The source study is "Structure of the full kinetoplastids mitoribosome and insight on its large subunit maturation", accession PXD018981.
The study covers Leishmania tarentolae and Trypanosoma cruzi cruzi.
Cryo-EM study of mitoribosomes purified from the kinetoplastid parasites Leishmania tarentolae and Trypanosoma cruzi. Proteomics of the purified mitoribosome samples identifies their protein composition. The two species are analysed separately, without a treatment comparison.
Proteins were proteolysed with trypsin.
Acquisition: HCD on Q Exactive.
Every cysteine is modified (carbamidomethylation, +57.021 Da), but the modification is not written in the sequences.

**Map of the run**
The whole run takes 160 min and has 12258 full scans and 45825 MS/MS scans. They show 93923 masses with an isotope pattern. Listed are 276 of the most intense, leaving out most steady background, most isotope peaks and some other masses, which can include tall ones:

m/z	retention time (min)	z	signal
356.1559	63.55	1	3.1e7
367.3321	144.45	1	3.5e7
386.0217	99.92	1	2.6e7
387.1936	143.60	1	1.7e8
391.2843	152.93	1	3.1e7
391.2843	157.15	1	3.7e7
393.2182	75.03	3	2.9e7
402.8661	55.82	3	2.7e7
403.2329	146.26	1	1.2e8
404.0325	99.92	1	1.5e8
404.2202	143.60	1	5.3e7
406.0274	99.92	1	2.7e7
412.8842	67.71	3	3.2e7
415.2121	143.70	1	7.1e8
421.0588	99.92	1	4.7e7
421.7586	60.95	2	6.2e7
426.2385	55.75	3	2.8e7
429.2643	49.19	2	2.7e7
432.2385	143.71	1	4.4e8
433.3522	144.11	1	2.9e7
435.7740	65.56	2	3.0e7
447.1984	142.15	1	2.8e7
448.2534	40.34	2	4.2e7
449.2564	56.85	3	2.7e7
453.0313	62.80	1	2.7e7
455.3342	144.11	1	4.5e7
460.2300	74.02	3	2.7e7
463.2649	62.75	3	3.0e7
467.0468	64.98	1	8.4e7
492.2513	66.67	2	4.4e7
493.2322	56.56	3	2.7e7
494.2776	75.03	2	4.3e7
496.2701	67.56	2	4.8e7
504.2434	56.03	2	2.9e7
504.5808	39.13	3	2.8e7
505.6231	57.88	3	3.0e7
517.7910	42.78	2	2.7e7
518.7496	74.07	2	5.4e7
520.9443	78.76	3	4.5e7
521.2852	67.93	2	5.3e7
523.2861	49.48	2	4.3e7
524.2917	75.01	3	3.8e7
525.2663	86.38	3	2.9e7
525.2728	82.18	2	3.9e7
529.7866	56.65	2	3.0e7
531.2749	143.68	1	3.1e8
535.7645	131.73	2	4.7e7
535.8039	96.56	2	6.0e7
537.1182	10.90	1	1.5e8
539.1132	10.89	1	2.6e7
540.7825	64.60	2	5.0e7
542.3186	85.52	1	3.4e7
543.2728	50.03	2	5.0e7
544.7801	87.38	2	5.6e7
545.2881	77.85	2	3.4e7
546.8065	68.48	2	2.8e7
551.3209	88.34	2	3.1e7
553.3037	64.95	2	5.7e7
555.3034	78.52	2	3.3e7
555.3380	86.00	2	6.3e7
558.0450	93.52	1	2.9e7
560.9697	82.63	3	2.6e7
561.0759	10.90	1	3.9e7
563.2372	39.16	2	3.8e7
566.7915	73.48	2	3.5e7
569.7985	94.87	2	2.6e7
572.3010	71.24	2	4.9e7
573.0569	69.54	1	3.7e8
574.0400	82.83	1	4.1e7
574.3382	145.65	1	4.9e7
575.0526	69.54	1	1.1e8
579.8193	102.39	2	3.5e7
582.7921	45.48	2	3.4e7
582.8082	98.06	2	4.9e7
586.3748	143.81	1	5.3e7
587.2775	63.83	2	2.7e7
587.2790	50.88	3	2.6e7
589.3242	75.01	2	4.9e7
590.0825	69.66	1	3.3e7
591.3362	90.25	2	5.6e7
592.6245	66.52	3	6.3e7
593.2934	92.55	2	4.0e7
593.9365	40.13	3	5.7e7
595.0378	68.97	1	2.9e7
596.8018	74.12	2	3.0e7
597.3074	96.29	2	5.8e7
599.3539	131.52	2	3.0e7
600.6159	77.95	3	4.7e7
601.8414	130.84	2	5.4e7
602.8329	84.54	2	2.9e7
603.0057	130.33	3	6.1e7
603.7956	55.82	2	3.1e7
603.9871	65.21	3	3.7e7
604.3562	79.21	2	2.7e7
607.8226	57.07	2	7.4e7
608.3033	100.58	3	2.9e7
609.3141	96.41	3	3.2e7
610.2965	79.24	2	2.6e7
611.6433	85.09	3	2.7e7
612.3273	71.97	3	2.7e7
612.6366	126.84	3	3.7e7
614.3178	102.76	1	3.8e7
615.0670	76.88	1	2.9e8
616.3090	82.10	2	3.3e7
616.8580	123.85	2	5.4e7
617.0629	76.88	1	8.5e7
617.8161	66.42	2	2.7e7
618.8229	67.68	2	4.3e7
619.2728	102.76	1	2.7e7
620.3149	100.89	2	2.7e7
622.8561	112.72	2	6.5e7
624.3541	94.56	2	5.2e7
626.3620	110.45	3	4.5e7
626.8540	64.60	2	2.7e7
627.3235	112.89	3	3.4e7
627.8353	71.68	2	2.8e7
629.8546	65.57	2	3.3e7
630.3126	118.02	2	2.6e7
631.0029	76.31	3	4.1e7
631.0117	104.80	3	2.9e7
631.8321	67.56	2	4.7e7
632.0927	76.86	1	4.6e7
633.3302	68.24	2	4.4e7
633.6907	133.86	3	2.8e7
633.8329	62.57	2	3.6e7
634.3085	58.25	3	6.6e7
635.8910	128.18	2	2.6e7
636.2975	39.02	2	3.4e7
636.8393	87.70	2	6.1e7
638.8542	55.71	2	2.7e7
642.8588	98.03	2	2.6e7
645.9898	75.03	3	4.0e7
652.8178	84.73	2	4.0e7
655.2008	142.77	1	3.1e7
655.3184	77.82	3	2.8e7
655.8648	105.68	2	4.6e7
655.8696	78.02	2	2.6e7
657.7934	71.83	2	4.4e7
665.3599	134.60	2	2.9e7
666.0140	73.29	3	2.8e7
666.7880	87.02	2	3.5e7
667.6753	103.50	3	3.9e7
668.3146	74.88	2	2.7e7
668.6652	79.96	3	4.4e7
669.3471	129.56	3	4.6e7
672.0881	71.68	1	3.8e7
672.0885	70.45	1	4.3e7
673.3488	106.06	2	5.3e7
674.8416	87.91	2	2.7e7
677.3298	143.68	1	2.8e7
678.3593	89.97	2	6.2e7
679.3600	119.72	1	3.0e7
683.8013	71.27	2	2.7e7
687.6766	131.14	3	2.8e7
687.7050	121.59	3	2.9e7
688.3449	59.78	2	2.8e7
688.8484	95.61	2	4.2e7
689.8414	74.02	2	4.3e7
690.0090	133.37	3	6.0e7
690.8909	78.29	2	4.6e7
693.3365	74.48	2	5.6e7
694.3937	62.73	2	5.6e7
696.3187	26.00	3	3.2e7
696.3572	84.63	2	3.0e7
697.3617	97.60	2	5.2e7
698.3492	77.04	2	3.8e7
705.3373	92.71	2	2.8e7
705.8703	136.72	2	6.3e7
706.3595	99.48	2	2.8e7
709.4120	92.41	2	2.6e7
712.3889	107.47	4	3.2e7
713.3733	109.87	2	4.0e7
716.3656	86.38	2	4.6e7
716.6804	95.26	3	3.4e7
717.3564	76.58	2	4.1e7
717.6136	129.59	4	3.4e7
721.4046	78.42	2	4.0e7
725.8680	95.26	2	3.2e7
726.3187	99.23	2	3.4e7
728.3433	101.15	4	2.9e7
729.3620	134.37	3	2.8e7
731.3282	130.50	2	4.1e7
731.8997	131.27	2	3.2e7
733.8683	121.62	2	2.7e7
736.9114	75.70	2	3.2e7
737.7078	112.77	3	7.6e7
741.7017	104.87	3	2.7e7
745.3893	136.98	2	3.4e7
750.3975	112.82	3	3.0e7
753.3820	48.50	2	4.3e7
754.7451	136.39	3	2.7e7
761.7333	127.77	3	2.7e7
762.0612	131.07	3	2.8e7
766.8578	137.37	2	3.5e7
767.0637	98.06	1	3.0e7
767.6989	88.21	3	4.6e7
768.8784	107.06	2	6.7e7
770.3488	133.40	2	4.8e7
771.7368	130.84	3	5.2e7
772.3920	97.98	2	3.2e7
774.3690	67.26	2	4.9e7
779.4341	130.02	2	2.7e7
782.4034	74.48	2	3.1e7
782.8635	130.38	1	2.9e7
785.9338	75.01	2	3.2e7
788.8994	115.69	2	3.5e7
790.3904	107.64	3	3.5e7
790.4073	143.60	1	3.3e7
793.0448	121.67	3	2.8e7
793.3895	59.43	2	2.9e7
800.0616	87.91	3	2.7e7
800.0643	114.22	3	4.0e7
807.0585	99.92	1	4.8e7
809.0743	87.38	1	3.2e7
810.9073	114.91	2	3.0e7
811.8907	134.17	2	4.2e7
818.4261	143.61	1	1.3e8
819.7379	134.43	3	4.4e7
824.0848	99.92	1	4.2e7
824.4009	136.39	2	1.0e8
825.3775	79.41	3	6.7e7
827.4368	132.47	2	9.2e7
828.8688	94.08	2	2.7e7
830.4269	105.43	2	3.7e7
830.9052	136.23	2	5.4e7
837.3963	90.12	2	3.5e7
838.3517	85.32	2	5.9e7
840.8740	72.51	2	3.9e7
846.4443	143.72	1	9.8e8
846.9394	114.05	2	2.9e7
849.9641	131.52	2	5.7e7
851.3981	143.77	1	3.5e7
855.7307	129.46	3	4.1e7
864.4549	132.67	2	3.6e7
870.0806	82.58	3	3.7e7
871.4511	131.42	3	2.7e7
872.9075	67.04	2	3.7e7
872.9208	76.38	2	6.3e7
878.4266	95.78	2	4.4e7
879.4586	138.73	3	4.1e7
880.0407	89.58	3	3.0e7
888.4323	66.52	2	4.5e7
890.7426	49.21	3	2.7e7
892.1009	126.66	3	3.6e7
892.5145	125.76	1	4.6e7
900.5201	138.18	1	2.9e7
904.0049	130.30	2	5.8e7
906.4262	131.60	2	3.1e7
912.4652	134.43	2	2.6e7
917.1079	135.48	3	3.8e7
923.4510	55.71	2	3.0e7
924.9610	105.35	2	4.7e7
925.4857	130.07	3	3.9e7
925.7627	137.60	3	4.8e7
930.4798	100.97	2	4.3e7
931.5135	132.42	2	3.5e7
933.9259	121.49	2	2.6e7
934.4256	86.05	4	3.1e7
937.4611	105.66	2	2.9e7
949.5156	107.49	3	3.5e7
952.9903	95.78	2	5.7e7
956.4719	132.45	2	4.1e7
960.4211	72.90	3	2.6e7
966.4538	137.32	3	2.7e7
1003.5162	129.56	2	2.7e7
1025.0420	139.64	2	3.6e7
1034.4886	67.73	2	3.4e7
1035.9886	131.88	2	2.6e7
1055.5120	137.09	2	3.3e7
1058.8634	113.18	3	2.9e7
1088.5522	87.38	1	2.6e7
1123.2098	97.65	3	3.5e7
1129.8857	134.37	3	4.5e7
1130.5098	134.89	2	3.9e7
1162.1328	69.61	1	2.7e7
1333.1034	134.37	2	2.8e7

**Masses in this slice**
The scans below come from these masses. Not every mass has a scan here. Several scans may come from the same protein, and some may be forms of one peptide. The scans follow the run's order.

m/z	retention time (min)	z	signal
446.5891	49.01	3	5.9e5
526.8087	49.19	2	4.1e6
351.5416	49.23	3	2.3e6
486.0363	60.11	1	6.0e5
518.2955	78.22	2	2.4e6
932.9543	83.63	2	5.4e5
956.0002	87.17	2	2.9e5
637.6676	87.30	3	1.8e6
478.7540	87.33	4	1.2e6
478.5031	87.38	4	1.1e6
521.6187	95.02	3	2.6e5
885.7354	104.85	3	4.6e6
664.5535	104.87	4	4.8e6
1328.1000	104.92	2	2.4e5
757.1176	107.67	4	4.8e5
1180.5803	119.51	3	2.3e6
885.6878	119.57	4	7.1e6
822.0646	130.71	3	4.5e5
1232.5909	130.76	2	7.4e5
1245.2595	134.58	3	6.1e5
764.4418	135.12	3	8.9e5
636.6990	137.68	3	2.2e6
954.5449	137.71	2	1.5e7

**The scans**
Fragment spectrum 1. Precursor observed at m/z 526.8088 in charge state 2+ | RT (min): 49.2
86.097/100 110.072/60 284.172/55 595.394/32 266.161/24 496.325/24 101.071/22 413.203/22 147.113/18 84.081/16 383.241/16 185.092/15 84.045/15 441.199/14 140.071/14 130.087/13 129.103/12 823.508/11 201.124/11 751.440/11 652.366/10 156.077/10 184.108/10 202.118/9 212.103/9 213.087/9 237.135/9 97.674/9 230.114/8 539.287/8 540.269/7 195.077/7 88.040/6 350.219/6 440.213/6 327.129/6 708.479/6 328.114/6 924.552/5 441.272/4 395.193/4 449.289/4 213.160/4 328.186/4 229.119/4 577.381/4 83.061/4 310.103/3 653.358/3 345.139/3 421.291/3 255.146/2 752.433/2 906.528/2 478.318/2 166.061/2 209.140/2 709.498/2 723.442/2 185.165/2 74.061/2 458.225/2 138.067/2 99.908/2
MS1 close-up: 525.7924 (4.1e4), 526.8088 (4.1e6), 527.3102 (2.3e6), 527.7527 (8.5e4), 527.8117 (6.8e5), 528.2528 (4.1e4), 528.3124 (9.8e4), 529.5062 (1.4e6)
Putative peptide: QTDIVLVHK
Estimated probability: 0.99
Next best: none found
Source protein: tRNA/rRNA methyltransferase SpoU type domain-containing protein (LtaPh_3529100, A0A640KZ34)
Interpreted peaks:
- 74.061: immonium T
- 84.045: immonium Q-NH3
- 84.081: immonium K-NH3
- 86.097: immonium L/I
- 88.040: immonium D
- 101.071: a1
- 110.072: immonium H
- 129.103: y1-H2O
- 130.087: y1-NH3
- 147.113: y1
- 185.165: IV-CO internal
- 201.124: DI-CO internal
- 202.118: a2
- 209.140: VH-CO internal
- 212.103: b2-H2O
- 213.087: b2-NH3
- 213.160: IV internal
- 229.119: DI internal
- 230.114: b2
- 237.135: VH internal
- 266.161: y2-H2O
- 284.172: y2
- 327.129: b3-H2O
- 328.114: b3-NH3
- 328.186: DIV internal
- 345.139: b3
- 350.219: LVH internal
- 383.241: y3
- 440.213: b4-H2O
- 441.199: b4-NH3
- 441.272: DIVL internal
- 449.289: VLVH internal
- 458.225: b4
- 496.325: y4
- 539.287: b5-H2O
- 540.269: b5-NH3
- 595.394: y5
- 652.366: b6-H2O
- 708.479: y6
- 751.440: b7-H2O
- 823.508: y7
- 924.552: y8

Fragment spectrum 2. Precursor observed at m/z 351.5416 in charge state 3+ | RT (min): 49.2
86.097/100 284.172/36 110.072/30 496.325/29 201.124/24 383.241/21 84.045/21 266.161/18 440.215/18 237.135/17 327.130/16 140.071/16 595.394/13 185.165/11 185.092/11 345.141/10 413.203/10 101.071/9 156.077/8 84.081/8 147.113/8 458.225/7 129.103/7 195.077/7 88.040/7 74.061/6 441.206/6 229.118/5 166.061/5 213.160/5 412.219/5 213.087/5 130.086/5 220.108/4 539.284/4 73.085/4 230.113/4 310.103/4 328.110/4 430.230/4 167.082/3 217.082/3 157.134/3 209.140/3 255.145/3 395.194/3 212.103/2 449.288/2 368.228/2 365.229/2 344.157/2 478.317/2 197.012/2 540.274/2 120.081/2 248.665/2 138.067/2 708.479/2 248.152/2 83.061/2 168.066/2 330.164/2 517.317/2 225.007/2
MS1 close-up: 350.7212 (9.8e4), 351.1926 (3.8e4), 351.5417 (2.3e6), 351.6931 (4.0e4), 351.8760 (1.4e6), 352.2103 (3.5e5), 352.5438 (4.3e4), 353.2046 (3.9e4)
The same neutral mass as scan 1, in a different charge state and at about the same time. The peaks in common include that scan's b3, b4, y1, y2, y3, y4, y5 and y6.
Putative peptide: QTDIVLVHK
Estimated probability: 0.99
Next best: none found
Source protein: tRNA/rRNA methyltransferase SpoU type domain-containing protein (LtaPh_3529100, A0A640KZ34)
Interpreted peaks:
- 74.061: y1++
- 84.045: immonium Q-NH3
- 84.081: immonium K-NH3
- 86.097: immonium L/I
- 88.040: immonium D
- 101.071: a1
- 110.072: immonium H
- 129.103: y1-H2O
- 130.086: y1-NH3
- 147.113: y1
- 185.165: IV-CO internal
- 201.124: DI-CO internal
- 209.140: VH-CO internal
- 212.103: b2-H2O
- 213.087: b2-NH3
- 213.160: IV internal
- 217.082: TD internal
- 229.118: DI internal
- 230.113: b2
- 237.135: VH internal
- 248.665: y4++
- 266.161: y2-H2O
- 284.172: y2
- 327.130: b3-H2O
- 330.164: TDI internal
- 345.141: b3
- 365.229: y3-H2O
- 383.241: y3
- 430.230: a4
- 440.215: b4-H2O
- 449.288: VLVH internal
- 458.225: b4
- 478.317: y4-H2O
- 496.325: y4
- 539.284: b5-H2O
- 595.394: y5
- 708.479: y6

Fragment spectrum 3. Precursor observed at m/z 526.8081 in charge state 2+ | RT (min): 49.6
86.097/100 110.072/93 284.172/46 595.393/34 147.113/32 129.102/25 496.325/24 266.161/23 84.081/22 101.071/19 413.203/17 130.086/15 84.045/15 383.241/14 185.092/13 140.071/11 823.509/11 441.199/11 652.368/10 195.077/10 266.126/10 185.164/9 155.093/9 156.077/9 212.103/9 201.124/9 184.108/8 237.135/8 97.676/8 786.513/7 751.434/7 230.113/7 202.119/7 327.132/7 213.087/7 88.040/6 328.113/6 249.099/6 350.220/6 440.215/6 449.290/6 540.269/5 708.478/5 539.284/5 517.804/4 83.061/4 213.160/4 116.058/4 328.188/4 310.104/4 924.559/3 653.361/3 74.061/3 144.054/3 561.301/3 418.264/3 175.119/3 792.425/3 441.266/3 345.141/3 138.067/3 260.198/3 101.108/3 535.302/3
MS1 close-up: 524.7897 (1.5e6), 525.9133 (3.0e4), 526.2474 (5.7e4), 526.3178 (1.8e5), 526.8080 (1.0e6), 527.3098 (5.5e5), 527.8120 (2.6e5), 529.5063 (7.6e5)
The same neutral mass as scan 2, in a different charge state and at about the same time. The peaks in common include scan 2's b2, b3, y1, y2, y3, y4, y5 and y6.
Putative peptide: QTDIVLVHK
Estimated probability: 0.99
Next best: none found
Source protein: tRNA/rRNA methyltransferase SpoU type domain-containing protein (LtaPh_3529100, A0A640KZ34)
Interpreted peaks:
- 74.061: immonium T
- 84.045: immonium Q-NH3
- 84.081: immonium K-NH3
- 86.097: immonium L/I
- 88.040: immonium D
- 101.071: a1
- 101.108: immonium K
- 110.072: immonium H
- 129.102: y1-H2O
- 130.086: y1-NH3
- 147.113: y1
- 185.164: IV-CO internal
- 202.119: a2
- 212.103: b2-H2O
- 213.087: b2-NH3
- 213.160: IV internal
- 230.113: b2
- 237.135: VH internal
- 266.161: y2-H2O
- 284.172: y2
- 327.132: b3-H2O
- 328.113: b3-NH3
- 328.188: DIV internal
- 345.141: b3
- 350.220: LVH internal
- 383.241: y3
- 440.215: b4-H2O
- 441.199: b4-NH3
- 449.290: VLVH internal
- 496.325: y4
- 517.804: parent-H2O++
- 539.284: b5-H2O
- 540.269: b5-NH3
- 595.393: y5
- 652.368: b6-H2O
- 708.478: y6
- 751.434: b7-H2O
- 823.509: y7
- 924.559: y8

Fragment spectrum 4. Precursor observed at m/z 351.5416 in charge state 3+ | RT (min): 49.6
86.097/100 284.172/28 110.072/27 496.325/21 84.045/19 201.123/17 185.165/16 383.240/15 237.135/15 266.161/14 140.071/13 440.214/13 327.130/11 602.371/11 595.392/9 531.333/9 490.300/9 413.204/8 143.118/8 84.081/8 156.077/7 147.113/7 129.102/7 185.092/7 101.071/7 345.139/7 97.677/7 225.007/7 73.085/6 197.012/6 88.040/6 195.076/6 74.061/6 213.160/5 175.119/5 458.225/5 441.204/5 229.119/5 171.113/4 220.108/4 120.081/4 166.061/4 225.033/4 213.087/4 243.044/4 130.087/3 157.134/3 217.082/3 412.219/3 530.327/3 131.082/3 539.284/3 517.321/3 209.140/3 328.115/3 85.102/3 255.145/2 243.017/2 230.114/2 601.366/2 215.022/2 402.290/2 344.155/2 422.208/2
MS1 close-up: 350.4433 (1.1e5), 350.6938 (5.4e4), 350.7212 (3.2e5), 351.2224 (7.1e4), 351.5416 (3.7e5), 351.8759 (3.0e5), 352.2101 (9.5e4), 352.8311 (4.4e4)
The same precursor as scan 2 and at about the same time. Recurring here: scan 2's b3, b4, y1, y1++, y2, y3, y4 and y5.
Putative peptide: QTDIVLVHK
Estimated probability: 0.99
Next best: none found
Source protein: tRNA/rRNA methyltransferase SpoU type domain-containing protein (LtaPh_3529100, A0A640KZ34)
Interpreted peaks:
- 74.061: y1++
- 84.045: immonium Q-NH3
- 84.081: immonium K-NH3
- 86.097: immonium L/I
- 88.040: immonium D
- 101.071: a1
- 110.072: immonium H
- 129.102: y1-H2O
- 130.087: y1-NH3
- 147.113: y1
- 185.165: IV-CO internal
- 201.123: DI-CO internal
- 209.140: VH-CO internal
- 213.087: b2-NH3
- 213.160: IV internal
- 217.082: TD internal
- 229.119: DI internal
- 230.114: b2
- 237.135: VH internal
- 266.161: y2-H2O
- 284.172: y2
- 327.130: b3-H2O
- 328.115: b3-NH3
- 345.139: b3
- 383.240: y3
- 440.214: b4-H2O
- 458.225: b4
- 496.325: y4
- 539.284: b5-H2O
- 595.392: y5

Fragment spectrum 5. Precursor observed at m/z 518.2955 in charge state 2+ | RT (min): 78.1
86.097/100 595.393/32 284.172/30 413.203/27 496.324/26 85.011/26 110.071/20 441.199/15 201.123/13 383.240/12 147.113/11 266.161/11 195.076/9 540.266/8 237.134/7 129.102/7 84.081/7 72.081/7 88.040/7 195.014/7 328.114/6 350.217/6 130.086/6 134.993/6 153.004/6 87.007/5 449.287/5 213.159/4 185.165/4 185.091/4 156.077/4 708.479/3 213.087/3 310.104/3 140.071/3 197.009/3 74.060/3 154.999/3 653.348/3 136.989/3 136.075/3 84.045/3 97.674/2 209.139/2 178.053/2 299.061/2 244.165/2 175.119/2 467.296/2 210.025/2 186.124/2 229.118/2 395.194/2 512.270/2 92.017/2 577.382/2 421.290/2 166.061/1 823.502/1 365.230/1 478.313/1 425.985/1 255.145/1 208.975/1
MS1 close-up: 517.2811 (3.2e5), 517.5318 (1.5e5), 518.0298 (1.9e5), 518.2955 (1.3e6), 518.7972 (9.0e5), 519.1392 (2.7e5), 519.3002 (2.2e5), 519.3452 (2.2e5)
Against scan 3, this peptide measures about 17.03 Da lighter. The peaks in common include that scan's y1, y2, y3, y4, y5, y6 and y7. Moved by the same mass: scan 3's b2 to 213.087, b3 to 328.114.
Putative peptide: [Gln->pyro-Glu]-QTDIVLVHK
Estimated probability: 0.99
Next best: none found
Source protein: tRNA/rRNA methyltransferase SpoU type domain-containing protein (LtaPh_3529100, A0A640KZ34)
Interpreted peaks:
- 72.081: immonium V
- 74.060: immonium T
- 84.045: a1
- 84.081: immonium K-NH3
- 86.097: immonium L/I
- 88.040: immonium D
- 110.071: immonium H
- 129.102: y1-H2O
- 130.086: y1-NH3
- 147.113: y1
- 185.091: a2
- 185.165: IV-CO internal
- 195.076: b2-H2O
- 201.123: DI-CO internal
- 209.139: VH-CO internal
- 213.087: b2
- 213.159: IV internal
- 229.118: DI internal
- 237.134: VH internal
- 266.161: y2-H2O
- 284.172: y2
- 310.104: b3-H2O
- 328.114: b3
- 350.217: LVH internal
- 365.230: y3-H2O
- 383.240: y3
- 413.203: a4
- 441.199: b4
- 449.287: VLVH internal
- 478.313: y4-H2O
- 496.324: y4
- 512.270: a5
- 540.266: b5
- 595.393: y5
- 653.348: b6
- 708.479: y6
- 823.502: y7

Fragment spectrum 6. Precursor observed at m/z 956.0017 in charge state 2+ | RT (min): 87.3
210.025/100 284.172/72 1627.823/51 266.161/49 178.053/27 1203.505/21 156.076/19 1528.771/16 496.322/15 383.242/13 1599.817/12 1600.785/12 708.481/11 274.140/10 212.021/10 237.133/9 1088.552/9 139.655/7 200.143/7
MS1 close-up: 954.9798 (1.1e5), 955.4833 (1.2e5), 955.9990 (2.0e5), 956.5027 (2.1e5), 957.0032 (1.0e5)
Against scan 1, the neutral mass is about 858.39 Da heavier. The peaks in common include scan 1's y2, y3, y4 and y6. Moved by the same mass: that scan's b3 to 1203.505 (b9 here).
Putative peptide: WLQDCRQTDIVLVHK
Estimated probability: 0.90
Next best: none found
Source protein: tRNA/rRNA methyltransferase SpoU type domain-containing protein (LtaPh_3529100, A0A640KZ34)
Interpreted peaks:
- 237.133: VH internal
- 266.161: y2-H2O
- 284.172: y2
- 383.242: y3
- 496.322: y4
- 708.481: y6
- 1203.505: b9
- 1528.771: b12
- 1627.823: b13

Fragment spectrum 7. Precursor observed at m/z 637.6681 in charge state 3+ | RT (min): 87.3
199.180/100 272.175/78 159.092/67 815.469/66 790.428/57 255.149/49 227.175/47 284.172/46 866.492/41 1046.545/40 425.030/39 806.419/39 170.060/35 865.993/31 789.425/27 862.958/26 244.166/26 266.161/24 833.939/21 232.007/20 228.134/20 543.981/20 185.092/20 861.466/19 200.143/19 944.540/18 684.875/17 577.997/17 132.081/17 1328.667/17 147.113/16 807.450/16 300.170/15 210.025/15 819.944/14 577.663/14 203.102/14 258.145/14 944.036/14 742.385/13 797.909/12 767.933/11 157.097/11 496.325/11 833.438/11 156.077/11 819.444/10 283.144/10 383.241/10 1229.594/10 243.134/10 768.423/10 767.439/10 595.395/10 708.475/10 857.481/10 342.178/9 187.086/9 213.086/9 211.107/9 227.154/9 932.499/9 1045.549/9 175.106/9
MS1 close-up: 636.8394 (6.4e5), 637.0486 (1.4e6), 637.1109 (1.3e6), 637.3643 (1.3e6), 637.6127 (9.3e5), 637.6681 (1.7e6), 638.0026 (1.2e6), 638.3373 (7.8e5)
The same neutral mass as scan 6, in a different charge state and at about the same time. The peaks in common include scan 6's y2, y3, y4 and y6.
Putative peptide: WLQDCRQTDIVLVHK
Estimated probability: 0.99
Next best: none found
Source protein: tRNA/rRNA methyltransferase SpoU type domain-containing protein (LtaPh_3529100, A0A640KZ34)
Interpreted peaks:
- 147.113: y1
- 159.092: immonium W
- 266.161: y2-H2O
- 272.175: a2
- 284.172: y2
- 300.170: b2
- 383.241: y3
- 496.325: y4
- 595.395: y5
- 684.875: y11++
- 708.475: y6
- 742.385: y12++
- 797.909: y13-NH3++
- 806.419: y13++
- 862.958: y14++

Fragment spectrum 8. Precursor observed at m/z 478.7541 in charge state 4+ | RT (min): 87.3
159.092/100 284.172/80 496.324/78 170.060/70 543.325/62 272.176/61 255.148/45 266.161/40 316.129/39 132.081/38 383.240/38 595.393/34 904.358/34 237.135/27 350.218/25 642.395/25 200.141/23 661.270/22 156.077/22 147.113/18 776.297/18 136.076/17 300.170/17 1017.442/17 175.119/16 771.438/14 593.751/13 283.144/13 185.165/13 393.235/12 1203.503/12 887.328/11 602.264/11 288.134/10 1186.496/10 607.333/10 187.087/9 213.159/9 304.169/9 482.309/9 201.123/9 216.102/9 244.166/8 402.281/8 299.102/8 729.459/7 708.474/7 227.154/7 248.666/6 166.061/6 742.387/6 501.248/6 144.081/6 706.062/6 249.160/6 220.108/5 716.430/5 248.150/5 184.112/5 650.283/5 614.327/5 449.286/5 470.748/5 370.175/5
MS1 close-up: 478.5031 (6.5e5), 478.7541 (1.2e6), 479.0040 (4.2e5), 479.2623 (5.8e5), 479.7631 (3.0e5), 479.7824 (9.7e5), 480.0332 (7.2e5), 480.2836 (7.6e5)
Putative peptide: WLQDCRQTDIVLVHK as its M+1 isotope
Estimated probability: 0.99
Next best: none found
Source protein: tRNA/rRNA methyltransferase SpoU type domain-containing protein (LtaPh_3529100, A0A640KZ34)
Interpreted peaks:
- 147.113: y1
- 159.092: immonium W
- 248.666: y4++
- 266.161: y2-H2O
- 272.176: a2
- 284.172: y2
- 300.170: b2
- 350.218: LVH internal
- 383.240: y3
- 449.286: VLVH internal
- 496.324: y4
- 593.751: b9-NH3++
- 595.393: y5
- 602.264: b9++
- 708.474: y6
- 742.387: y12++
- 1186.496: b9-NH3

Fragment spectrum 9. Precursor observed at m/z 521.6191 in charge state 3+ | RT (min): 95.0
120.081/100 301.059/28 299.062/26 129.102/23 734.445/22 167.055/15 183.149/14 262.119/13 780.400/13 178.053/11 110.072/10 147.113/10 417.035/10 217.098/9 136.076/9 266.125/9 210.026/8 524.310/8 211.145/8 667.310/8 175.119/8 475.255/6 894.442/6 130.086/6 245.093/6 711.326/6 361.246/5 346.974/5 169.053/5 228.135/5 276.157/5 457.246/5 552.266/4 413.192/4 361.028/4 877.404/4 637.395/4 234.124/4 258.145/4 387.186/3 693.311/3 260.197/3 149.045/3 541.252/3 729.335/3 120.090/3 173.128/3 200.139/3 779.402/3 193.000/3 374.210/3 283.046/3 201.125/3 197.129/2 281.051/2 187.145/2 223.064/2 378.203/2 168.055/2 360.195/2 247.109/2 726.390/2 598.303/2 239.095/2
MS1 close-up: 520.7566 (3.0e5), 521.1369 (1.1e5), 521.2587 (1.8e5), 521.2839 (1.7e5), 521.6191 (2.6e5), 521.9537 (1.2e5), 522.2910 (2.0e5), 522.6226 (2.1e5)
Putative peptide: GAHFQTSVPIYTLK as its M+1 isotope
Estimated probability: 0.99
Next best: none found
Source protein: tRNA/rRNA methyltransferase SpoU type domain-containing protein (LtaPh_3529100, A0A640KZ34)
Interpreted peaks:
- 110.072: immonium H
- 120.081: immonium F
- 129.102: y1-H2O
- 130.086: y1-NH3
- 136.076: immonium Y
- 147.113: y1
- 260.197: y2
- 266.125: b3
- 360.195: IYT-H2O internal
- 361.246: y3
- 374.210: PIY internal
- 378.203: IYT internal
- 413.192: b4
- 475.255: PIYT internal
- 524.310: y4
- 541.252: b5
- 637.395: y5
- 711.326: b7-H2O
- 729.335: b7
- 734.445: y6

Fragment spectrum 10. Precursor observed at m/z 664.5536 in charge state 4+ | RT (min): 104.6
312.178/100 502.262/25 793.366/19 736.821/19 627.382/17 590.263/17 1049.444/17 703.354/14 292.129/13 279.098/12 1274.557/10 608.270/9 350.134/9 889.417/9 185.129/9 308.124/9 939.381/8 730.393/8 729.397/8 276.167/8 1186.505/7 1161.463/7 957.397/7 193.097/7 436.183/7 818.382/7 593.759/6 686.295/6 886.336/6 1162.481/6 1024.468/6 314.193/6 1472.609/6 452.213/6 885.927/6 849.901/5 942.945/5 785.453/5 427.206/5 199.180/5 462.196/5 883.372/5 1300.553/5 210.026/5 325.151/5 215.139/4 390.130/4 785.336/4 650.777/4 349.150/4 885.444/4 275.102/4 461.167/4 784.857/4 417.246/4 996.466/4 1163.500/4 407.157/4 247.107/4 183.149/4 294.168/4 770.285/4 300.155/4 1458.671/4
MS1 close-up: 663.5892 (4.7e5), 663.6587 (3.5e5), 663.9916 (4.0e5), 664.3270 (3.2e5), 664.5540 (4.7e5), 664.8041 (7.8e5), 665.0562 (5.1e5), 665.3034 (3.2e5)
Putative peptide: TASGYQYDAIITANHCADLYDHR
Estimated probability: 0.99
Next best: none found
Source protein: tRNA/rRNA methyltransferase SpoU type domain-containing protein (LtaPh_3529100, A0A640KZ34)
Interpreted peaks:
- 185.129: AI internal
- 215.139: IT internal
- 279.098: YD internal
- 292.129: YQ internal
- 294.168: y2-H2O
- 300.155: DAI internal
- 308.124: SGY internal
- 312.178: y2
- 349.150: GYQ internal
- 350.134: YDA internal
- 407.157: QYD internal
- 427.206: y3
- 436.183: SGYQ internal
- 462.196: b5-H2O
- 590.263: y4
- 593.759: y9++
- 608.270: b6
- 650.777: y10++
- 686.295: y11++
- 703.354: y5
- 736.821: y12++
- 784.857: y13-NH3++
- 793.366: y13++
- 818.382: y6
- 849.901: y14++
- 889.417: y7
- 939.381: b9-H2O
- 942.945: y16++
- 957.397: b9
- 1024.468: y17++
- 1049.444: y8
- 1163.500: b21-H2O++
- 1186.505: y9
- 1300.553: y10

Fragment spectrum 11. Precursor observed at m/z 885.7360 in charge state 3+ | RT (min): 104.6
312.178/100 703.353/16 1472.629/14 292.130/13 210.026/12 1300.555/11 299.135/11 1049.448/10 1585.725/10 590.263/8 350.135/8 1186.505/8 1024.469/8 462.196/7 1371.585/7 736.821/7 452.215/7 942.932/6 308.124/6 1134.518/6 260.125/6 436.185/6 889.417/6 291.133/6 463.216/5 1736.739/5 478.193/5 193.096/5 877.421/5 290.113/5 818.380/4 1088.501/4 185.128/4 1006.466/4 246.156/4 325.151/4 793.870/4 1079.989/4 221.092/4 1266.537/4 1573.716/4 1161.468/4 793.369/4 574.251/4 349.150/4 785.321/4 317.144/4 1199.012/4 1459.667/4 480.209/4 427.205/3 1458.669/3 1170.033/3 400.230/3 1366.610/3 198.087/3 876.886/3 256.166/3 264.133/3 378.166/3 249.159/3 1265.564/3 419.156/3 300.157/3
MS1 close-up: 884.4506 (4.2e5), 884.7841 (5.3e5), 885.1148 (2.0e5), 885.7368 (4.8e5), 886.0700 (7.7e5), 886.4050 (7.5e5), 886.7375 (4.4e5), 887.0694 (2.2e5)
Same neutral mass as scan 10, at another charge and at about the same time. Recurring here: scan 10's y7, y8, y9, y10, y12++, y13++, y16++ and y17++.
Putative peptide: TASGYQYDAIITANHCADLYDHR
Estimated probability: 0.99
Next best: none found
Source protein: tRNA/rRNA methyltransferase SpoU type domain-containing protein (LtaPh_3529100, A0A640KZ34)
Interpreted peaks:
- 185.128: AI internal
- 193.096: GY-CO internal
- 221.092: GY internal
- 260.125: b3
- 264.133: YQ-CO internal
- 290.113: SGY-H2O internal
- 292.130: YQ internal
- 299.135: b4-H2O
- 300.157: DAI internal
- 308.124: SGY internal
- 312.178: y2
- 317.144: b4
- 349.150: GYQ internal
- 350.135: YDA internal
- 427.205: y3
- 436.185: SGYQ internal
- 452.215: a5
- 462.196: b5-H2O
- 463.216: YDAI internal
- 478.193: QYDA internal
- 480.209: b5
- 590.263: y4
- 703.353: y5
- 736.821: y12++
- 793.369: y13++
- 793.870: y13++ 13C
- 818.380: y6
- 889.417: y7
- 942.932: y16++
- 1024.469: y17++
- 1049.448: y8
- 1079.989: y18-NH3++
- 1088.501: y18++
- 1170.033: y19++
- 1186.505: y9
- 1300.555: y10
- 1371.585: y11
- 1472.629: y12
- 1585.725: y13

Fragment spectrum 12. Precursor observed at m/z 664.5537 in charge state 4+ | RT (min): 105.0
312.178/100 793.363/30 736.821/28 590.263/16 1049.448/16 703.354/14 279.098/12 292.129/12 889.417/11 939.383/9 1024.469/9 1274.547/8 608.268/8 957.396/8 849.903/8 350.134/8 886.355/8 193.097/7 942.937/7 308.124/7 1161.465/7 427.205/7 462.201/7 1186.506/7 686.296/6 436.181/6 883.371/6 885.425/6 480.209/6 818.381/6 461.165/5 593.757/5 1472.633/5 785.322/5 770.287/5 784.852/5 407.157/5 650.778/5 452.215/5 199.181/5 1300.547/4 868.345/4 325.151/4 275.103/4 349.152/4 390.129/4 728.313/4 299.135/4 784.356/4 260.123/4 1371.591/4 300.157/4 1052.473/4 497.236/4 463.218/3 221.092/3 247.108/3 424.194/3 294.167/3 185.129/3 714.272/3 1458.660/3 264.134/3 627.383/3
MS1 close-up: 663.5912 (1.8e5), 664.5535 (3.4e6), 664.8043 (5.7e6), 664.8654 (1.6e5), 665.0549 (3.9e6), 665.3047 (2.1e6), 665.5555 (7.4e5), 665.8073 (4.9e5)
Same precursor as scan 10 and at about the same time. The peaks in common include that scan's y10, y10++, y11++, y12++, y13++, y14++, y16++ and y17++.
Putative peptide: TASGYQYDAIITANHCADLYDHR
Estimated probability: 0.99
Next best: none found
Source protein: tRNA/rRNA methyltransferase SpoU type domain-containing protein (LtaPh_3529100, A0A640KZ34)
Interpreted peaks:
- 185.129: AI internal
- 193.097: GY-CO internal
- 221.092: GY internal
- 260.123: b3
- 264.134: YQ-CO internal
- 279.098: YD internal
- 292.129: YQ internal
- 294.167: y2-H2O
- 299.135: b4-H2O
- 300.157: DAI internal
- 308.124: SGY internal
- 312.178: y2
- 349.152: GYQ internal
- 350.134: YDA internal
- 407.157: QYD internal
- 424.194: TANH internal
- 427.205: y3
- 436.181: SGYQ internal
- 452.215: a5
- 462.201: b5-H2O
- 463.218: YDAI internal
- 480.209: b5
- 590.263: y4
- 593.757: y9++
- 608.268: b6
- 650.778: y10++
- 686.296: y11++
- 703.354: y5
- 728.313: y12-NH3++
- 736.821: y12++
- 784.356: y13-H2O++
- 784.852: y13-NH3++
- 793.363: y13++
- 818.381: y6
- 849.903: y14++
- 868.345: b8-H2O
- 885.425: y15++
- 886.355: b8
- 889.417: y7
- 939.383: b9-H2O
- 942.937: y16++
- 957.396: b9
- 1024.469: y17++
- 1049.448: y8
- 1052.473: b10-H2O
- 1186.506: y9
- 1300.547: y10
- 1371.591: y11
- 1472.633: y12

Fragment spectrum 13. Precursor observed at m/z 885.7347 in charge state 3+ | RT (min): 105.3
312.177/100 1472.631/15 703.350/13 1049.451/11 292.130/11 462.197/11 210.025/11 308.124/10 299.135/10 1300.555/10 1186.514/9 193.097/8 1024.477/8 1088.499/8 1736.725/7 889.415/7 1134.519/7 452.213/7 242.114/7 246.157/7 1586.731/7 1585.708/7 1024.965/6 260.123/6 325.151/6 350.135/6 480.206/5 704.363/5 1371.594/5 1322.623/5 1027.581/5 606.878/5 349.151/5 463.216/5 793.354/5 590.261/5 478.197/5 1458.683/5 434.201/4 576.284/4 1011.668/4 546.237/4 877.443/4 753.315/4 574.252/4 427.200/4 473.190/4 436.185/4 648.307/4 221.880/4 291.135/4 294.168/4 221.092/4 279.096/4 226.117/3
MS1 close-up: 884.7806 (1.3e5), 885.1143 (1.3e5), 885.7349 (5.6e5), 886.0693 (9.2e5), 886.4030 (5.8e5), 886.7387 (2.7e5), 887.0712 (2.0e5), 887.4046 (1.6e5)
Same neutral mass as scan 10, at another charge. Shared peaks include scan 10's y4, y5, y7, y8, y9, y10, y13++ and y17++.
Putative peptide: TASGYQYDAIITANHCADLYDHR
Estimated probability: 0.99
Next best: none found
Source protein: tRNA/rRNA methyltransferase SpoU type domain-containing protein (LtaPh_3529100, A0A640KZ34)
Interpreted peaks:
- 193.097: GY-CO internal
- 221.092: GY internal
- 242.114: b3-H2O
- 260.123: b3
- 279.096: YD internal
- 292.130: YQ internal
- 294.168: y2-H2O
- 299.135: b4-H2O
- 308.124: SGY internal
- 312.177: y2
- 349.151: GYQ internal
- 350.135: YDA internal
- 427.200: y3
- 436.185: SGYQ internal
- 452.213: a5
- 462.197: b5-H2O
- 463.216: YDAI internal
- 480.206: b5
- 590.261: y4
- 703.350: y5
- 753.315: b7-H2O
- 793.354: y13++
- 889.415: y7
- 1024.477: y17++
- 1024.965: b19-NH3++
- 1049.451: y8
- 1088.499: y18++
- 1186.514: y9
- 1300.555: y10
- 1371.594: y11
- 1472.631: y12
- 1585.708: y13

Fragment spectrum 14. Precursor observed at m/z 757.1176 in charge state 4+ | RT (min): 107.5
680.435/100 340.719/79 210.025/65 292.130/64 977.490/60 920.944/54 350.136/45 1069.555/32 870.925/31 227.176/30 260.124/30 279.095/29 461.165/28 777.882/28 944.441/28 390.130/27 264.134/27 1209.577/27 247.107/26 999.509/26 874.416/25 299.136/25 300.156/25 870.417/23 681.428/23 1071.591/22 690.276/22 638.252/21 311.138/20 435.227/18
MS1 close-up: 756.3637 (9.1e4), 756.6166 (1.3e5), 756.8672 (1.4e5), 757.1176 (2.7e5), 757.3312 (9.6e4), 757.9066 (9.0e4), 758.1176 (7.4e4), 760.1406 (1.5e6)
Putative peptide: TASGYQYDAIITANHCADLYDHRVIR as its M+2 isotope
Estimated probability: 0.90
Next best: none found
Source protein: tRNA/rRNA methyltransferase SpoU type domain-containing protein (LtaPh_3529100, A0A640KZ34)
Interpreted peaks:
- 227.176: II internal
- 260.124: b3
- 264.134: YQ-CO internal
- 279.095: YD internal
- 292.130: YQ internal
- 299.136: b4-H2O
- 300.156: DAI internal
- 340.719: y5++
- 350.136: YDA internal
- 680.435: y5
- 777.882: y12++
- 870.417: y14++
- 870.925: y14++ 13C
- 920.944: y15++
- 977.490: y16++
- 1069.555: y18++
- 1071.591: y8

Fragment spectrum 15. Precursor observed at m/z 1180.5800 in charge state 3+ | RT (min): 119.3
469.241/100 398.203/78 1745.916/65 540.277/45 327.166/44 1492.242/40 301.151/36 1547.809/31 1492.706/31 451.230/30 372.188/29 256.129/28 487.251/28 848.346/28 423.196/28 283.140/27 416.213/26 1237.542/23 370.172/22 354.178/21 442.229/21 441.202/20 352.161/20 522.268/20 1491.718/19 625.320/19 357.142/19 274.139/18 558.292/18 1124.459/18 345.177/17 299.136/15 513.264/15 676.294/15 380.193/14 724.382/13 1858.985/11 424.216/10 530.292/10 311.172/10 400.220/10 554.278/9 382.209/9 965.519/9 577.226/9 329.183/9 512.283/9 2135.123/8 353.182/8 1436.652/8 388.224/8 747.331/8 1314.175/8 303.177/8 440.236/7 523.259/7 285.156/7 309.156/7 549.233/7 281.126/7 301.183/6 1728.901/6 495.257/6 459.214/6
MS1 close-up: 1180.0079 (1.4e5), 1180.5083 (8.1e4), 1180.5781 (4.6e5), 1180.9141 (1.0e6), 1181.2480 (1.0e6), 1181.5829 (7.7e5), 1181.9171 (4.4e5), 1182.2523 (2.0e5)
Putative peptide: SVSAAAAPGSDGYVGDFEIPTPPMKEQLVANHQR
Estimated probability: 0.90
Next best: none found
Source protein: tRNA/rRNA methyltransferase SpoU type domain-containing protein (LtaPh_3529100, A0A640KZ34)
Interpreted peaks:
- 256.129: b3-H2O
- 274.139: b3
- 285.156: VAN internal
- 301.151: SAAA internal
- 303.177: y2
- 311.172: AAAP internal
- 327.166: b4-H2O
- 329.183: VSAA internal
- 345.177: b4
- 354.178: y6-NH3++
- 357.142: PGSD internal
- 398.203: b5-H2O
- 416.213: b5
- 440.236: y3
- 469.241: b6-H2O
- 487.251: b6
- 530.292: a7
- 540.277: b7-H2O
- 554.278: y4
- 558.292: b7
- 577.226: PGSDGY internal
- 625.320: y5
- 724.382: y6
- 965.519: y8
- 1491.718: y27++
- 1547.809: y13
- 1728.901: y15-NH3
- 1745.916: y15
- 1858.985: y16
- 2135.123: y18

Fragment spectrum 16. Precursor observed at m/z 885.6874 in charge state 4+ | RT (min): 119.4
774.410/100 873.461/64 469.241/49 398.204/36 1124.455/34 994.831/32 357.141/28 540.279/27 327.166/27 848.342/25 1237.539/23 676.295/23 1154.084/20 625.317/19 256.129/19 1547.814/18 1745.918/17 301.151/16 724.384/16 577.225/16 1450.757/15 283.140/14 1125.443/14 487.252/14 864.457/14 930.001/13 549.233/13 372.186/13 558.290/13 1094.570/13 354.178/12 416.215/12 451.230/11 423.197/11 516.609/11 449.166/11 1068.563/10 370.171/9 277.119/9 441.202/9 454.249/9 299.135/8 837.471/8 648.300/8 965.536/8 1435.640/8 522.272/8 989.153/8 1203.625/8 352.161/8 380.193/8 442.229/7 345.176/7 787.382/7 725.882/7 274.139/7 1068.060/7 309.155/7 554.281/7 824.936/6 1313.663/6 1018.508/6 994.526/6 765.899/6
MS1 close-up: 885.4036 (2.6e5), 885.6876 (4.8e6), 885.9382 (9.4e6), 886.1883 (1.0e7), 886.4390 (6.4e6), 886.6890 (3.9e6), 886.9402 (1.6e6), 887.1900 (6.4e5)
The same neutral mass as scan 15, in a different charge state and at about the same time. The peaks in common include scan 15's b6, b7, y4, y5, y6, y8, y13 and y15.
Putative peptide: SVSAAAAPGSDGYVGDFEIPTPPMKEQLVANHQR
Estimated probability: 0.99
Next best: none found
Source protein: tRNA/rRNA methyltransferase SpoU type domain-containing protein (LtaPh_3529100, A0A640KZ34)
Interpreted peaks:
- 256.129: b3-H2O
- 274.139: b3
- 277.119: FE internal
- 301.151: SAAA internal
- 327.166: b4-H2O
- 345.176: b4
- 357.141: PGSD internal
- 398.204: b5-H2O
- 416.215: b5
- 449.166: GDFE internal
- 454.249: PPMK internal
- 469.241: b6-H2O
- 487.252: b6
- 516.609: y13+++
- 540.279: b7-H2O
- 554.281: y4
- 558.290: b7
- 577.225: PGSDGY internal
- 625.317: y5
- 724.384: y6
- 725.882: y12++
- 765.899: y13-NH3++
- 774.410: y13++
- 824.936: y14++
- 837.471: y7
- 864.457: y15-H2O++
- 873.461: y15++
- 930.001: y16++
- 965.536: y8
- 994.526: y17++
- 994.831: y27+++
- 1018.508: y28+++
- 1068.060: y18++
- 1068.563: y18++ 13C
- 1094.570: y9
- 1154.084: y20++
- 1203.625: y21++
- 1313.663: y23++
- 1450.757: y12
- 1547.814: y13
- 1745.918: y15

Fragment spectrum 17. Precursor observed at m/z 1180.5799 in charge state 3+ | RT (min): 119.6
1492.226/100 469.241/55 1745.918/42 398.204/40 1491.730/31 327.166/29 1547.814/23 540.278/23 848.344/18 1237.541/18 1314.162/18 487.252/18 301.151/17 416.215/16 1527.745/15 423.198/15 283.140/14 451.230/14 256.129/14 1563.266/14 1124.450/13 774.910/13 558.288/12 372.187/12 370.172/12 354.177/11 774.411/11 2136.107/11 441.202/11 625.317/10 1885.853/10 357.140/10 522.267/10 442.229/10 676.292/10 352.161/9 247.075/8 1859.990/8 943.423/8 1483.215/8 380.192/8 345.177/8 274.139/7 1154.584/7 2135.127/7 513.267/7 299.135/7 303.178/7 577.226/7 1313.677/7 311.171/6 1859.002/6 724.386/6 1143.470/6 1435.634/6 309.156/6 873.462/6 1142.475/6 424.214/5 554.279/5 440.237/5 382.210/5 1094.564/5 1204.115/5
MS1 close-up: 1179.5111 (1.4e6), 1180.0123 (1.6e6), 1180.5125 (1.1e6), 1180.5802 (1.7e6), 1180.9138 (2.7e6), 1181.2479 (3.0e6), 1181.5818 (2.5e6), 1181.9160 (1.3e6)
Same precursor as scan 15 and at about the same time. Shared peaks include that scan's y4, y5, y6, y13, y15, y16, y18 and y27++.
Putative peptide: SVSAAAAPGSDGYVGDFEIPTPPMKEQLVANHQR
Estimated probability: 0.90
Next best: none found
Source protein: tRNA/rRNA methyltransferase SpoU type domain-containing protein (LtaPh_3529100, A0A640KZ34)
Interpreted peaks:
- 256.129: b3-H2O
- 274.139: b3
- 301.151: SAAA internal
- 303.178: y2
- 311.171: AAAP internal
- 327.166: b4-H2O
- 345.177: b4
- 357.140: PGSD internal
- 398.204: b5-H2O
- 416.215: b5
- 440.237: y3
- 469.241: b6-H2O
- 487.252: b6
- 540.278: b7-H2O
- 554.279: y4
- 558.288: b7
- 577.226: PGSDGY internal
- 625.317: y5
- 724.386: y6
- 774.411: y13++
- 774.910: y13++ 13C
- 873.462: y15++
- 1094.564: y9
- 1483.215: y27-NH3++
- 1491.730: y27++
- 1492.226: y27++ 13C
- 1547.814: y13
- 1745.918: y15
- 1859.002: y16
- 1859.990: y16 13C
- 2135.127: y18

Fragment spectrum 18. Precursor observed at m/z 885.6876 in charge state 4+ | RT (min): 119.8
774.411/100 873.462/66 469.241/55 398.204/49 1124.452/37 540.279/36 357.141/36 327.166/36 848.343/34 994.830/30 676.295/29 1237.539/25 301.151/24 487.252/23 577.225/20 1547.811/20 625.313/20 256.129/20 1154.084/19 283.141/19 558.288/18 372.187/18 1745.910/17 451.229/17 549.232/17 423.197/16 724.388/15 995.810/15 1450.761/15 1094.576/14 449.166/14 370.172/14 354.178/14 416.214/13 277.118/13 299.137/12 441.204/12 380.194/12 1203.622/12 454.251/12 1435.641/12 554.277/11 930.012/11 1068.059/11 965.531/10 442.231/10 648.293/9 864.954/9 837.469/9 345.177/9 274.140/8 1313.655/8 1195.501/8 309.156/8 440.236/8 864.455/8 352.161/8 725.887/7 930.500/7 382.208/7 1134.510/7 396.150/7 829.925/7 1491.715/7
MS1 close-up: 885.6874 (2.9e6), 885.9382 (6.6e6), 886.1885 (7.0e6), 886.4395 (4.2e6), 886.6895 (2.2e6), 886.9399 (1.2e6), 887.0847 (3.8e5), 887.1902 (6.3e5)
The same precursor as scan 16 and at about the same time. Recurring here: scan 16's y15, y15++, y16++, y18++, y20++, y21++, y23++ and y27+++.
Putative peptide: SVSAAAAPGSDGYVGDFEIPTPPMKEQLVANHQR
Estimated probability: 0.99
Next best: none found
Source protein: tRNA/rRNA methyltransferase SpoU type domain-containing protein (LtaPh_3529100, A0A640KZ34)
Interpreted peaks:
- 256.129: b3-H2O
- 274.140: b3
- 277.118: FE internal
- 301.151: SAAA internal
- 327.166: b4-H2O
- 345.177: b4
- 354.178: y6-NH3++
- 357.141: PGSD internal
- 398.204: b5-H2O
- 416.214: b5
- 440.236: y3
- 449.166: GDFE internal
- 454.251: PPMK internal
- 469.241: b6-H2O
- 487.252: b6
- 540.279: b7-H2O
- 554.277: y4
- 558.288: b7
- 577.225: PGSDGY internal
- 625.313: y5
- 724.388: y6
- 725.887: y12++
- 774.411: y13++
- 837.469: y7
- 864.455: y15-H2O++
- 864.954: y15-NH3++
- 873.462: y15++
- 930.012: y16++
- 965.531: y8
- 994.830: y27+++
- 1068.059: y18++
- 1094.576: y9
- 1134.510: b13
- 1154.084: y20++
- 1203.622: y21++
- 1313.655: y23++
- 1450.761: y12
- 1491.715: y27++
- 1547.811: y13
- 1745.910: y15

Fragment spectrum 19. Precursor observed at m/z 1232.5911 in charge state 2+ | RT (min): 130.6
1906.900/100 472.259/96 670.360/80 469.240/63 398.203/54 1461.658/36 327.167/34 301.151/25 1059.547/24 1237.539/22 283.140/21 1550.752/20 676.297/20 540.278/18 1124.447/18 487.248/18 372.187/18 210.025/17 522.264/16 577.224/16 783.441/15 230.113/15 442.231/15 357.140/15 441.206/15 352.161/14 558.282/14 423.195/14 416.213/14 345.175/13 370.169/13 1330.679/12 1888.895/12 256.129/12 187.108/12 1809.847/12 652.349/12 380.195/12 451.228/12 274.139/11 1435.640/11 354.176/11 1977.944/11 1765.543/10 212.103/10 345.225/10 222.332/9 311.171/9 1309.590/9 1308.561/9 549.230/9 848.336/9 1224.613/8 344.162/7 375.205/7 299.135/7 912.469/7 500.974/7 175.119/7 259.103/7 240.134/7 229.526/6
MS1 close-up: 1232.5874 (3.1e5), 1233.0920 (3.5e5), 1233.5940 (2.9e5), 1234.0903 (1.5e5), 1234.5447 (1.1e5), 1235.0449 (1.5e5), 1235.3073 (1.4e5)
Relative to scan 17, the neutral mass is about 1075.55 Da lighter. Shared peaks include scan 17's b3, b4, b5, b6 and b7. Shifted by that mass: scan 17's y13 to 472.259 (y4 here), y15 to 670.360 (y6 here), y16 to 783.441 (y7 here).
Putative peptide: SVSAAAAPGSDGYVGDFEIPTPPMK
Estimated probability: 0.99
Next best: none found
Source protein: tRNA/rRNA methyltransferase SpoU type domain-containing protein (LtaPh_3529100, A0A640KZ34)
Interpreted peaks:
- 187.108: b2
- 212.103: SAA-H2O internal
- 230.113: SAA internal
- 240.134: AAP internal
- 256.129: b3-H2O
- 274.139: b3
- 301.151: SAAA internal
- 311.171: AAAP internal
- 327.167: b4-H2O
- 345.175: b4
- 357.140: PGSD internal
- 375.205: y3
- 398.203: b5-H2O
- 416.213: b5
- 469.240: b6-H2O
- 472.259: y4
- 487.248: b6
- 540.278: b7-H2O
- 558.282: b7
- 577.224: PGSDGY internal
- 652.349: y6-H2O
- 670.360: y6
- 783.441: y7
- 912.469: y8
- 1059.547: y9
- 1330.679: y12
- 1550.752: y14
- 1809.847: y17
- 1888.895: y18-H2O
- 1906.900: y18
- 1977.944: y19

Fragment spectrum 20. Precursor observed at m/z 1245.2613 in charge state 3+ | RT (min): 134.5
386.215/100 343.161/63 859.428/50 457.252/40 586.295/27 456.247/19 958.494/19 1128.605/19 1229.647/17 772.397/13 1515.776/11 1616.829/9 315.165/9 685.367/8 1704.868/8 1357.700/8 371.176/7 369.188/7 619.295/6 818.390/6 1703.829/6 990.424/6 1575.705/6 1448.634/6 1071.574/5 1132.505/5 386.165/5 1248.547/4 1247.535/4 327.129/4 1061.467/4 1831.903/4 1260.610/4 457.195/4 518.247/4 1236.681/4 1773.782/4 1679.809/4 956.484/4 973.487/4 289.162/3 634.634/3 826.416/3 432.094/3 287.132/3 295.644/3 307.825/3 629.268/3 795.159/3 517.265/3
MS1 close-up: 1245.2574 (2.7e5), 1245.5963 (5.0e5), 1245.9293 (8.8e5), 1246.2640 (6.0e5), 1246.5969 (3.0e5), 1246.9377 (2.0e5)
Putative peptide: NDLLPLCFTAQGDAADAEGASTGTQTGLVSSVEAPGGR
Estimated probability: 0.99
Next best: none found
Source protein: tRNA/rRNA methyltransferase SpoU type domain-containing protein (LtaPh_3529100, A0A640KZ34)
Interpreted peaks:
- 289.162: y3
- 315.165: a3
- 343.161: b3
- 369.188: y4-NH3
- 371.176: PLC internal
- 386.215: y4
- 456.247: b4
- 457.252: y5
- 518.247: PLCF internal
- 586.295: y6
- 619.295: PLCFT internal
- 685.367: y7
- 772.397: y8
- 826.416: b7
- 859.428: y9
- 958.494: y10
- 973.487: b8
- 1071.574: y11
- 1128.605: y12
- 1229.647: y13
- 1357.700: y14
- 1515.776: y16
- 1616.829: y17
- 1831.903: y20

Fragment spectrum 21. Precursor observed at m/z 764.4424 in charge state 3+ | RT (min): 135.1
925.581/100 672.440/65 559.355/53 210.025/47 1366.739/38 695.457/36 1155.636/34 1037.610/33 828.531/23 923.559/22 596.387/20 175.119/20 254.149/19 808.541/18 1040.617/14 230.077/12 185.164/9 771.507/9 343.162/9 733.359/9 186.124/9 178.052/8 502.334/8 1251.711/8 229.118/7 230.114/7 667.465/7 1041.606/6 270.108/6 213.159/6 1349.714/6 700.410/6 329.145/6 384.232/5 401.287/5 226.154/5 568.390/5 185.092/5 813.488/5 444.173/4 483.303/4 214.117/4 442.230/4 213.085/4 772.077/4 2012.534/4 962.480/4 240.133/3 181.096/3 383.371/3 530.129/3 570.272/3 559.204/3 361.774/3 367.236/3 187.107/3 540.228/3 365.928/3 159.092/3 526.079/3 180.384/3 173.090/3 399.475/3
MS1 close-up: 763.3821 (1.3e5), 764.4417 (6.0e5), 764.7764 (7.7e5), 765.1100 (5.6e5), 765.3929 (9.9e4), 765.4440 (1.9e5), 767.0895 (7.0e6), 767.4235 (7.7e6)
Putative peptide: LNRVLVLDNVDDPGVLGTLLR
Estimated probability: 0.99
Next best: none found
Source protein: tRNA/rRNA methyltransferase SpoU type domain-containing protein (LtaPh_3529100, A0A640KZ34)
Interpreted peaks:
- 175.119: y1
- 185.092: DP-CO internal
- 185.164: VL-CO internal
- 186.124: NV-CO internal
- 213.085: DP internal
- 213.159: VL internal
- 214.117: NV internal
- 229.118: LD internal
- 230.077: DN internal
- 254.149: PGV internal
- 270.108: DPG internal
- 329.145: DNV internal
- 343.162: LDN internal
- 367.236: PGVL internal
- 384.232: b3
- 401.287: y3
- 442.230: VLDN internal
- 444.173: DNVD internal
- 483.303: b4
- 502.334: y4
- 559.355: y5
- 568.390: a5
- 596.387: b5
- 667.465: a6
- 672.440: y6
- 695.457: b6
- 771.507: y7
- 808.541: b7
- 828.531: y8
- 923.559: b8
- 925.581: y9
- 1037.610: b9
- 1040.617: y10
- 1155.636: y11
- 1251.711: b11
- 1349.714: b12-NH3
- 1366.739: b12

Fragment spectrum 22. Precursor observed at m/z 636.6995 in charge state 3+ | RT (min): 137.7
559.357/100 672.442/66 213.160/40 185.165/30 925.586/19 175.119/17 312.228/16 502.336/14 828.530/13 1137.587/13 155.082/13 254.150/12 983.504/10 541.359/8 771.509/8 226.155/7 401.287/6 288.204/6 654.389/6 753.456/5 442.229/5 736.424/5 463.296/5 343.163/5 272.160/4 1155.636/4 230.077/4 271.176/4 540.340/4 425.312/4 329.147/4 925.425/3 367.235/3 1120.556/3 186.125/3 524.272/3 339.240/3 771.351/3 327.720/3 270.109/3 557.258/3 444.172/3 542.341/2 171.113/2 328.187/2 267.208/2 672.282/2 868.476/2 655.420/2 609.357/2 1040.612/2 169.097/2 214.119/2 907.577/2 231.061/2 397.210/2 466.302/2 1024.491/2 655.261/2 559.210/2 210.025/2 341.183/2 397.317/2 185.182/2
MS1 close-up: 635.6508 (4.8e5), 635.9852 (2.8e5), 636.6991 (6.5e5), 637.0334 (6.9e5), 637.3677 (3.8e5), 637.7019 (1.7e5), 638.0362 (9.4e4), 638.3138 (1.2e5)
Compared with scan 21, the neutral mass is about 383.23 Da lighter. The peaks in common include scan 21's y4, y5, y6, y7, y8, y9, y10 and y11. Shifted by that mass: that scan's b5 to 213.160 (b2 here), b6 to 312.228 (b3 here), b7 to 425.312 (b4 here), b8 to 540.340 (b5 here), b9 to 654.389 (b6 here).
Putative peptide: VLVLDNVDDPGVLGTLLR
Estimated probability: 0.99
Next best: none found
Source protein: tRNA/rRNA methyltransferase SpoU type domain-containing protein (LtaPh_3529100, A0A640KZ34)
Interpreted peaks:
- 155.082: PG internal
- 171.113: LG internal
- 175.119: y1
- 185.165: a2
- 186.125: NV-CO internal
- 213.160: b2
- 214.119: NV internal
- 230.077: DN internal
- 231.061: DD internal
- 254.150: PGV internal
- 270.109: DPG internal
- 271.176: y2-NH3
- 272.160: LGT internal
- 288.204: y2
- 312.228: b3
- 327.720: y6-H2O++
- 328.187: VLD internal
- 329.147: DNV internal
- 343.163: LDN internal
- 367.235: PGVL internal
- 397.317: a4
- 401.287: y3
- 425.312: b4
- 442.229: VLDN internal
- 444.172: DNVD internal
- 463.296: y9++
- 502.336: y4
- 540.340: b5
- 559.357: y5
- 654.389: b6
- 655.420: y6-NH3
- 672.442: y6
- 736.424: b7-NH3
- 753.456: b7
- 771.509: y7
- 828.530: y8
- 868.476: b8
- 907.577: y9-H2O
- 925.586: y9
- 983.504: b9
- 1040.612: y10
- 1120.556: b11-NH3
- 1137.587: b11
- 1155.636: y11

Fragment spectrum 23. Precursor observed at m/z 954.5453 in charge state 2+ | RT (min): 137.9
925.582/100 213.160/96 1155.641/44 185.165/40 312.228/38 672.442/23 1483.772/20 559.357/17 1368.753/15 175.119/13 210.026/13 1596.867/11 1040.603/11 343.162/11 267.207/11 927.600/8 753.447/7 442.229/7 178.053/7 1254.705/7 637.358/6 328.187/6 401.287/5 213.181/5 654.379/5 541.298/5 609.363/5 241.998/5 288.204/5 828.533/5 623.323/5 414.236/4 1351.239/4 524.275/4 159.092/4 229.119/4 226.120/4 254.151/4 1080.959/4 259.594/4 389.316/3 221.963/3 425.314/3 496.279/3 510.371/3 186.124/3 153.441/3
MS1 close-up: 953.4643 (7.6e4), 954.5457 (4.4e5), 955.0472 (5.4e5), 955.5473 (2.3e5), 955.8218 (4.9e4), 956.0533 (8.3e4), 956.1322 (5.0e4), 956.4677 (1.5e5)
The same neutral mass as scan 22, at another charge and at about the same time. The peaks in common include scan 22's y2, y3, y5, y6, y8, y9, y10 and y11.
Putative peptide: VLVLDNVDDPGVLGTLLR
Estimated probability: 0.99
Next best: none found
Source protein: tRNA/rRNA methyltransferase SpoU type domain-containing protein (LtaPh_3529100, A0A640KZ34)
Interpreted peaks:
- 175.119: y1
- 185.165: a2
- 213.160: b2
- 229.119: LD internal
- 254.151: PGV internal
- 288.204: y2
- 312.228: b3
- 328.187: VLD internal
- 343.162: LDN internal
- 401.287: y3
- 425.314: b4
- 442.229: VLDN internal
- 559.357: y5
- 637.358: b6-NH3
- 654.379: b6
- 672.442: y6
- 753.447: b7
- 828.533: y8
- 925.582: y9
- 1040.603: y10
- 1155.641: y11
- 1254.705: y12
- 1368.753: y13
- 1483.772: y14
- 1596.867: y15

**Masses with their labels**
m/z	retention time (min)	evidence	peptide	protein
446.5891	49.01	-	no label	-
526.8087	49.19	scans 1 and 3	QTDIVLVHK	tRNA/rRNA methyltransferase SpoU type domain-containing protein (A0A640KZ34)
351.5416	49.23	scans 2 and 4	QTDIVLVHK	tRNA/rRNA methyltransferase SpoU type domain-containing protein (A0A640KZ34)
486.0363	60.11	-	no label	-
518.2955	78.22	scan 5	[Gln->pyro-Glu]-QTDIVLVHK	tRNA/rRNA methyltransferase SpoU type domain-containing protein (A0A640KZ34)
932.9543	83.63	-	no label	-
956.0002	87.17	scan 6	WLQDCRQTDIVLVHK	tRNA/rRNA methyltransferase SpoU type domain-containing protein (A0A640KZ34)
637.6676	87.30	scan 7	WLQDCRQTDIVLVHK	tRNA/rRNA methyltransferase SpoU type domain-containing protein (A0A640KZ34)
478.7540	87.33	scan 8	WLQDCRQTDIVLVHK as its M+1 isotope	tRNA/rRNA methyltransferase SpoU type domain-containing protein (A0A640KZ34)
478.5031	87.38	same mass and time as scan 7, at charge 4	WLQDCRQTDIVLVHK	tRNA/rRNA methyltransferase SpoU type domain-containing protein (A0A640KZ34)
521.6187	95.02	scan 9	GAHFQTSVPIYTLK as its M+1 isotope	tRNA/rRNA methyltransferase SpoU type domain-containing protein (A0A640KZ34)
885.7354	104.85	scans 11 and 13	TASGYQYDAIITANHCADLYDHR	tRNA/rRNA methyltransferase SpoU type domain-containing protein (A0A640KZ34)
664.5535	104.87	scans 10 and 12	TASGYQYDAIITANHCADLYDHR	tRNA/rRNA methyltransferase SpoU type domain-containing protein (A0A640KZ34)
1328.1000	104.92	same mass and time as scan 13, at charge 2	TASGYQYDAIITANHCADLYDHR	tRNA/rRNA methyltransferase SpoU type domain-containing protein (A0A640KZ34)
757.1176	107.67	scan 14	TASGYQYDAIITANHCADLYDHRVIR as its M+2 isotope	tRNA/rRNA methyltransferase SpoU type domain-containing protein (A0A640KZ34)
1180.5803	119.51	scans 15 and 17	SVSAAAAPGSDGYVGDFEIPTPPMKEQLVANHQR	tRNA/rRNA methyltransferase SpoU type domain-containing protein (A0A640KZ34)
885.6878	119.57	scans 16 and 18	SVSAAAAPGSDGYVGDFEIPTPPMKEQLVANHQR	tRNA/rRNA methyltransferase SpoU type domain-containing protein (A0A640KZ34)
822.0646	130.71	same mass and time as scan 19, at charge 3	SVSAAAAPGSDGYVGDFEIPTPPMK	tRNA/rRNA methyltransferase SpoU type domain-containing protein (A0A640KZ34)
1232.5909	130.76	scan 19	SVSAAAAPGSDGYVGDFEIPTPPMK	tRNA/rRNA methyltransferase SpoU type domain-containing protein (A0A640KZ34)
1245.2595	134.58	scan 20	NDLLPLCFTAQGDAADAEGASTGTQTGLVSSVEAPGGR	tRNA/rRNA methyltransferase SpoU type domain-containing protein (A0A640KZ34)
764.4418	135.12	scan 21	LNRVLVLDNVDDPGVLGTLLR	tRNA/rRNA methyltransferase SpoU type domain-containing protein (A0A640KZ34)
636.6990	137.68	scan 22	VLVLDNVDDPGVLGTLLR	tRNA/rRNA methyltransferase SpoU type domain-containing protein (A0A640KZ34)
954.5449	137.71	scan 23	VLVLDNVDDPGVLGTLLR	tRNA/rRNA methyltransferase SpoU type domain-containing protein (A0A640KZ34)

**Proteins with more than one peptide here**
- Scans 1, 2, 3, 4, 5, 6, 7, 8, 9, 10, 11, 12, 13, 14, 15, 16, 17, 18, 19, 20, 21, 22 and 23: 10 peptides of tRNA/rRNA methyltransferase SpoU type domain-containing protein (LtaPh_3529100, A0A640KZ34). These scans cover residues 264-359, 363-376 and 394-431 of its 695 residues.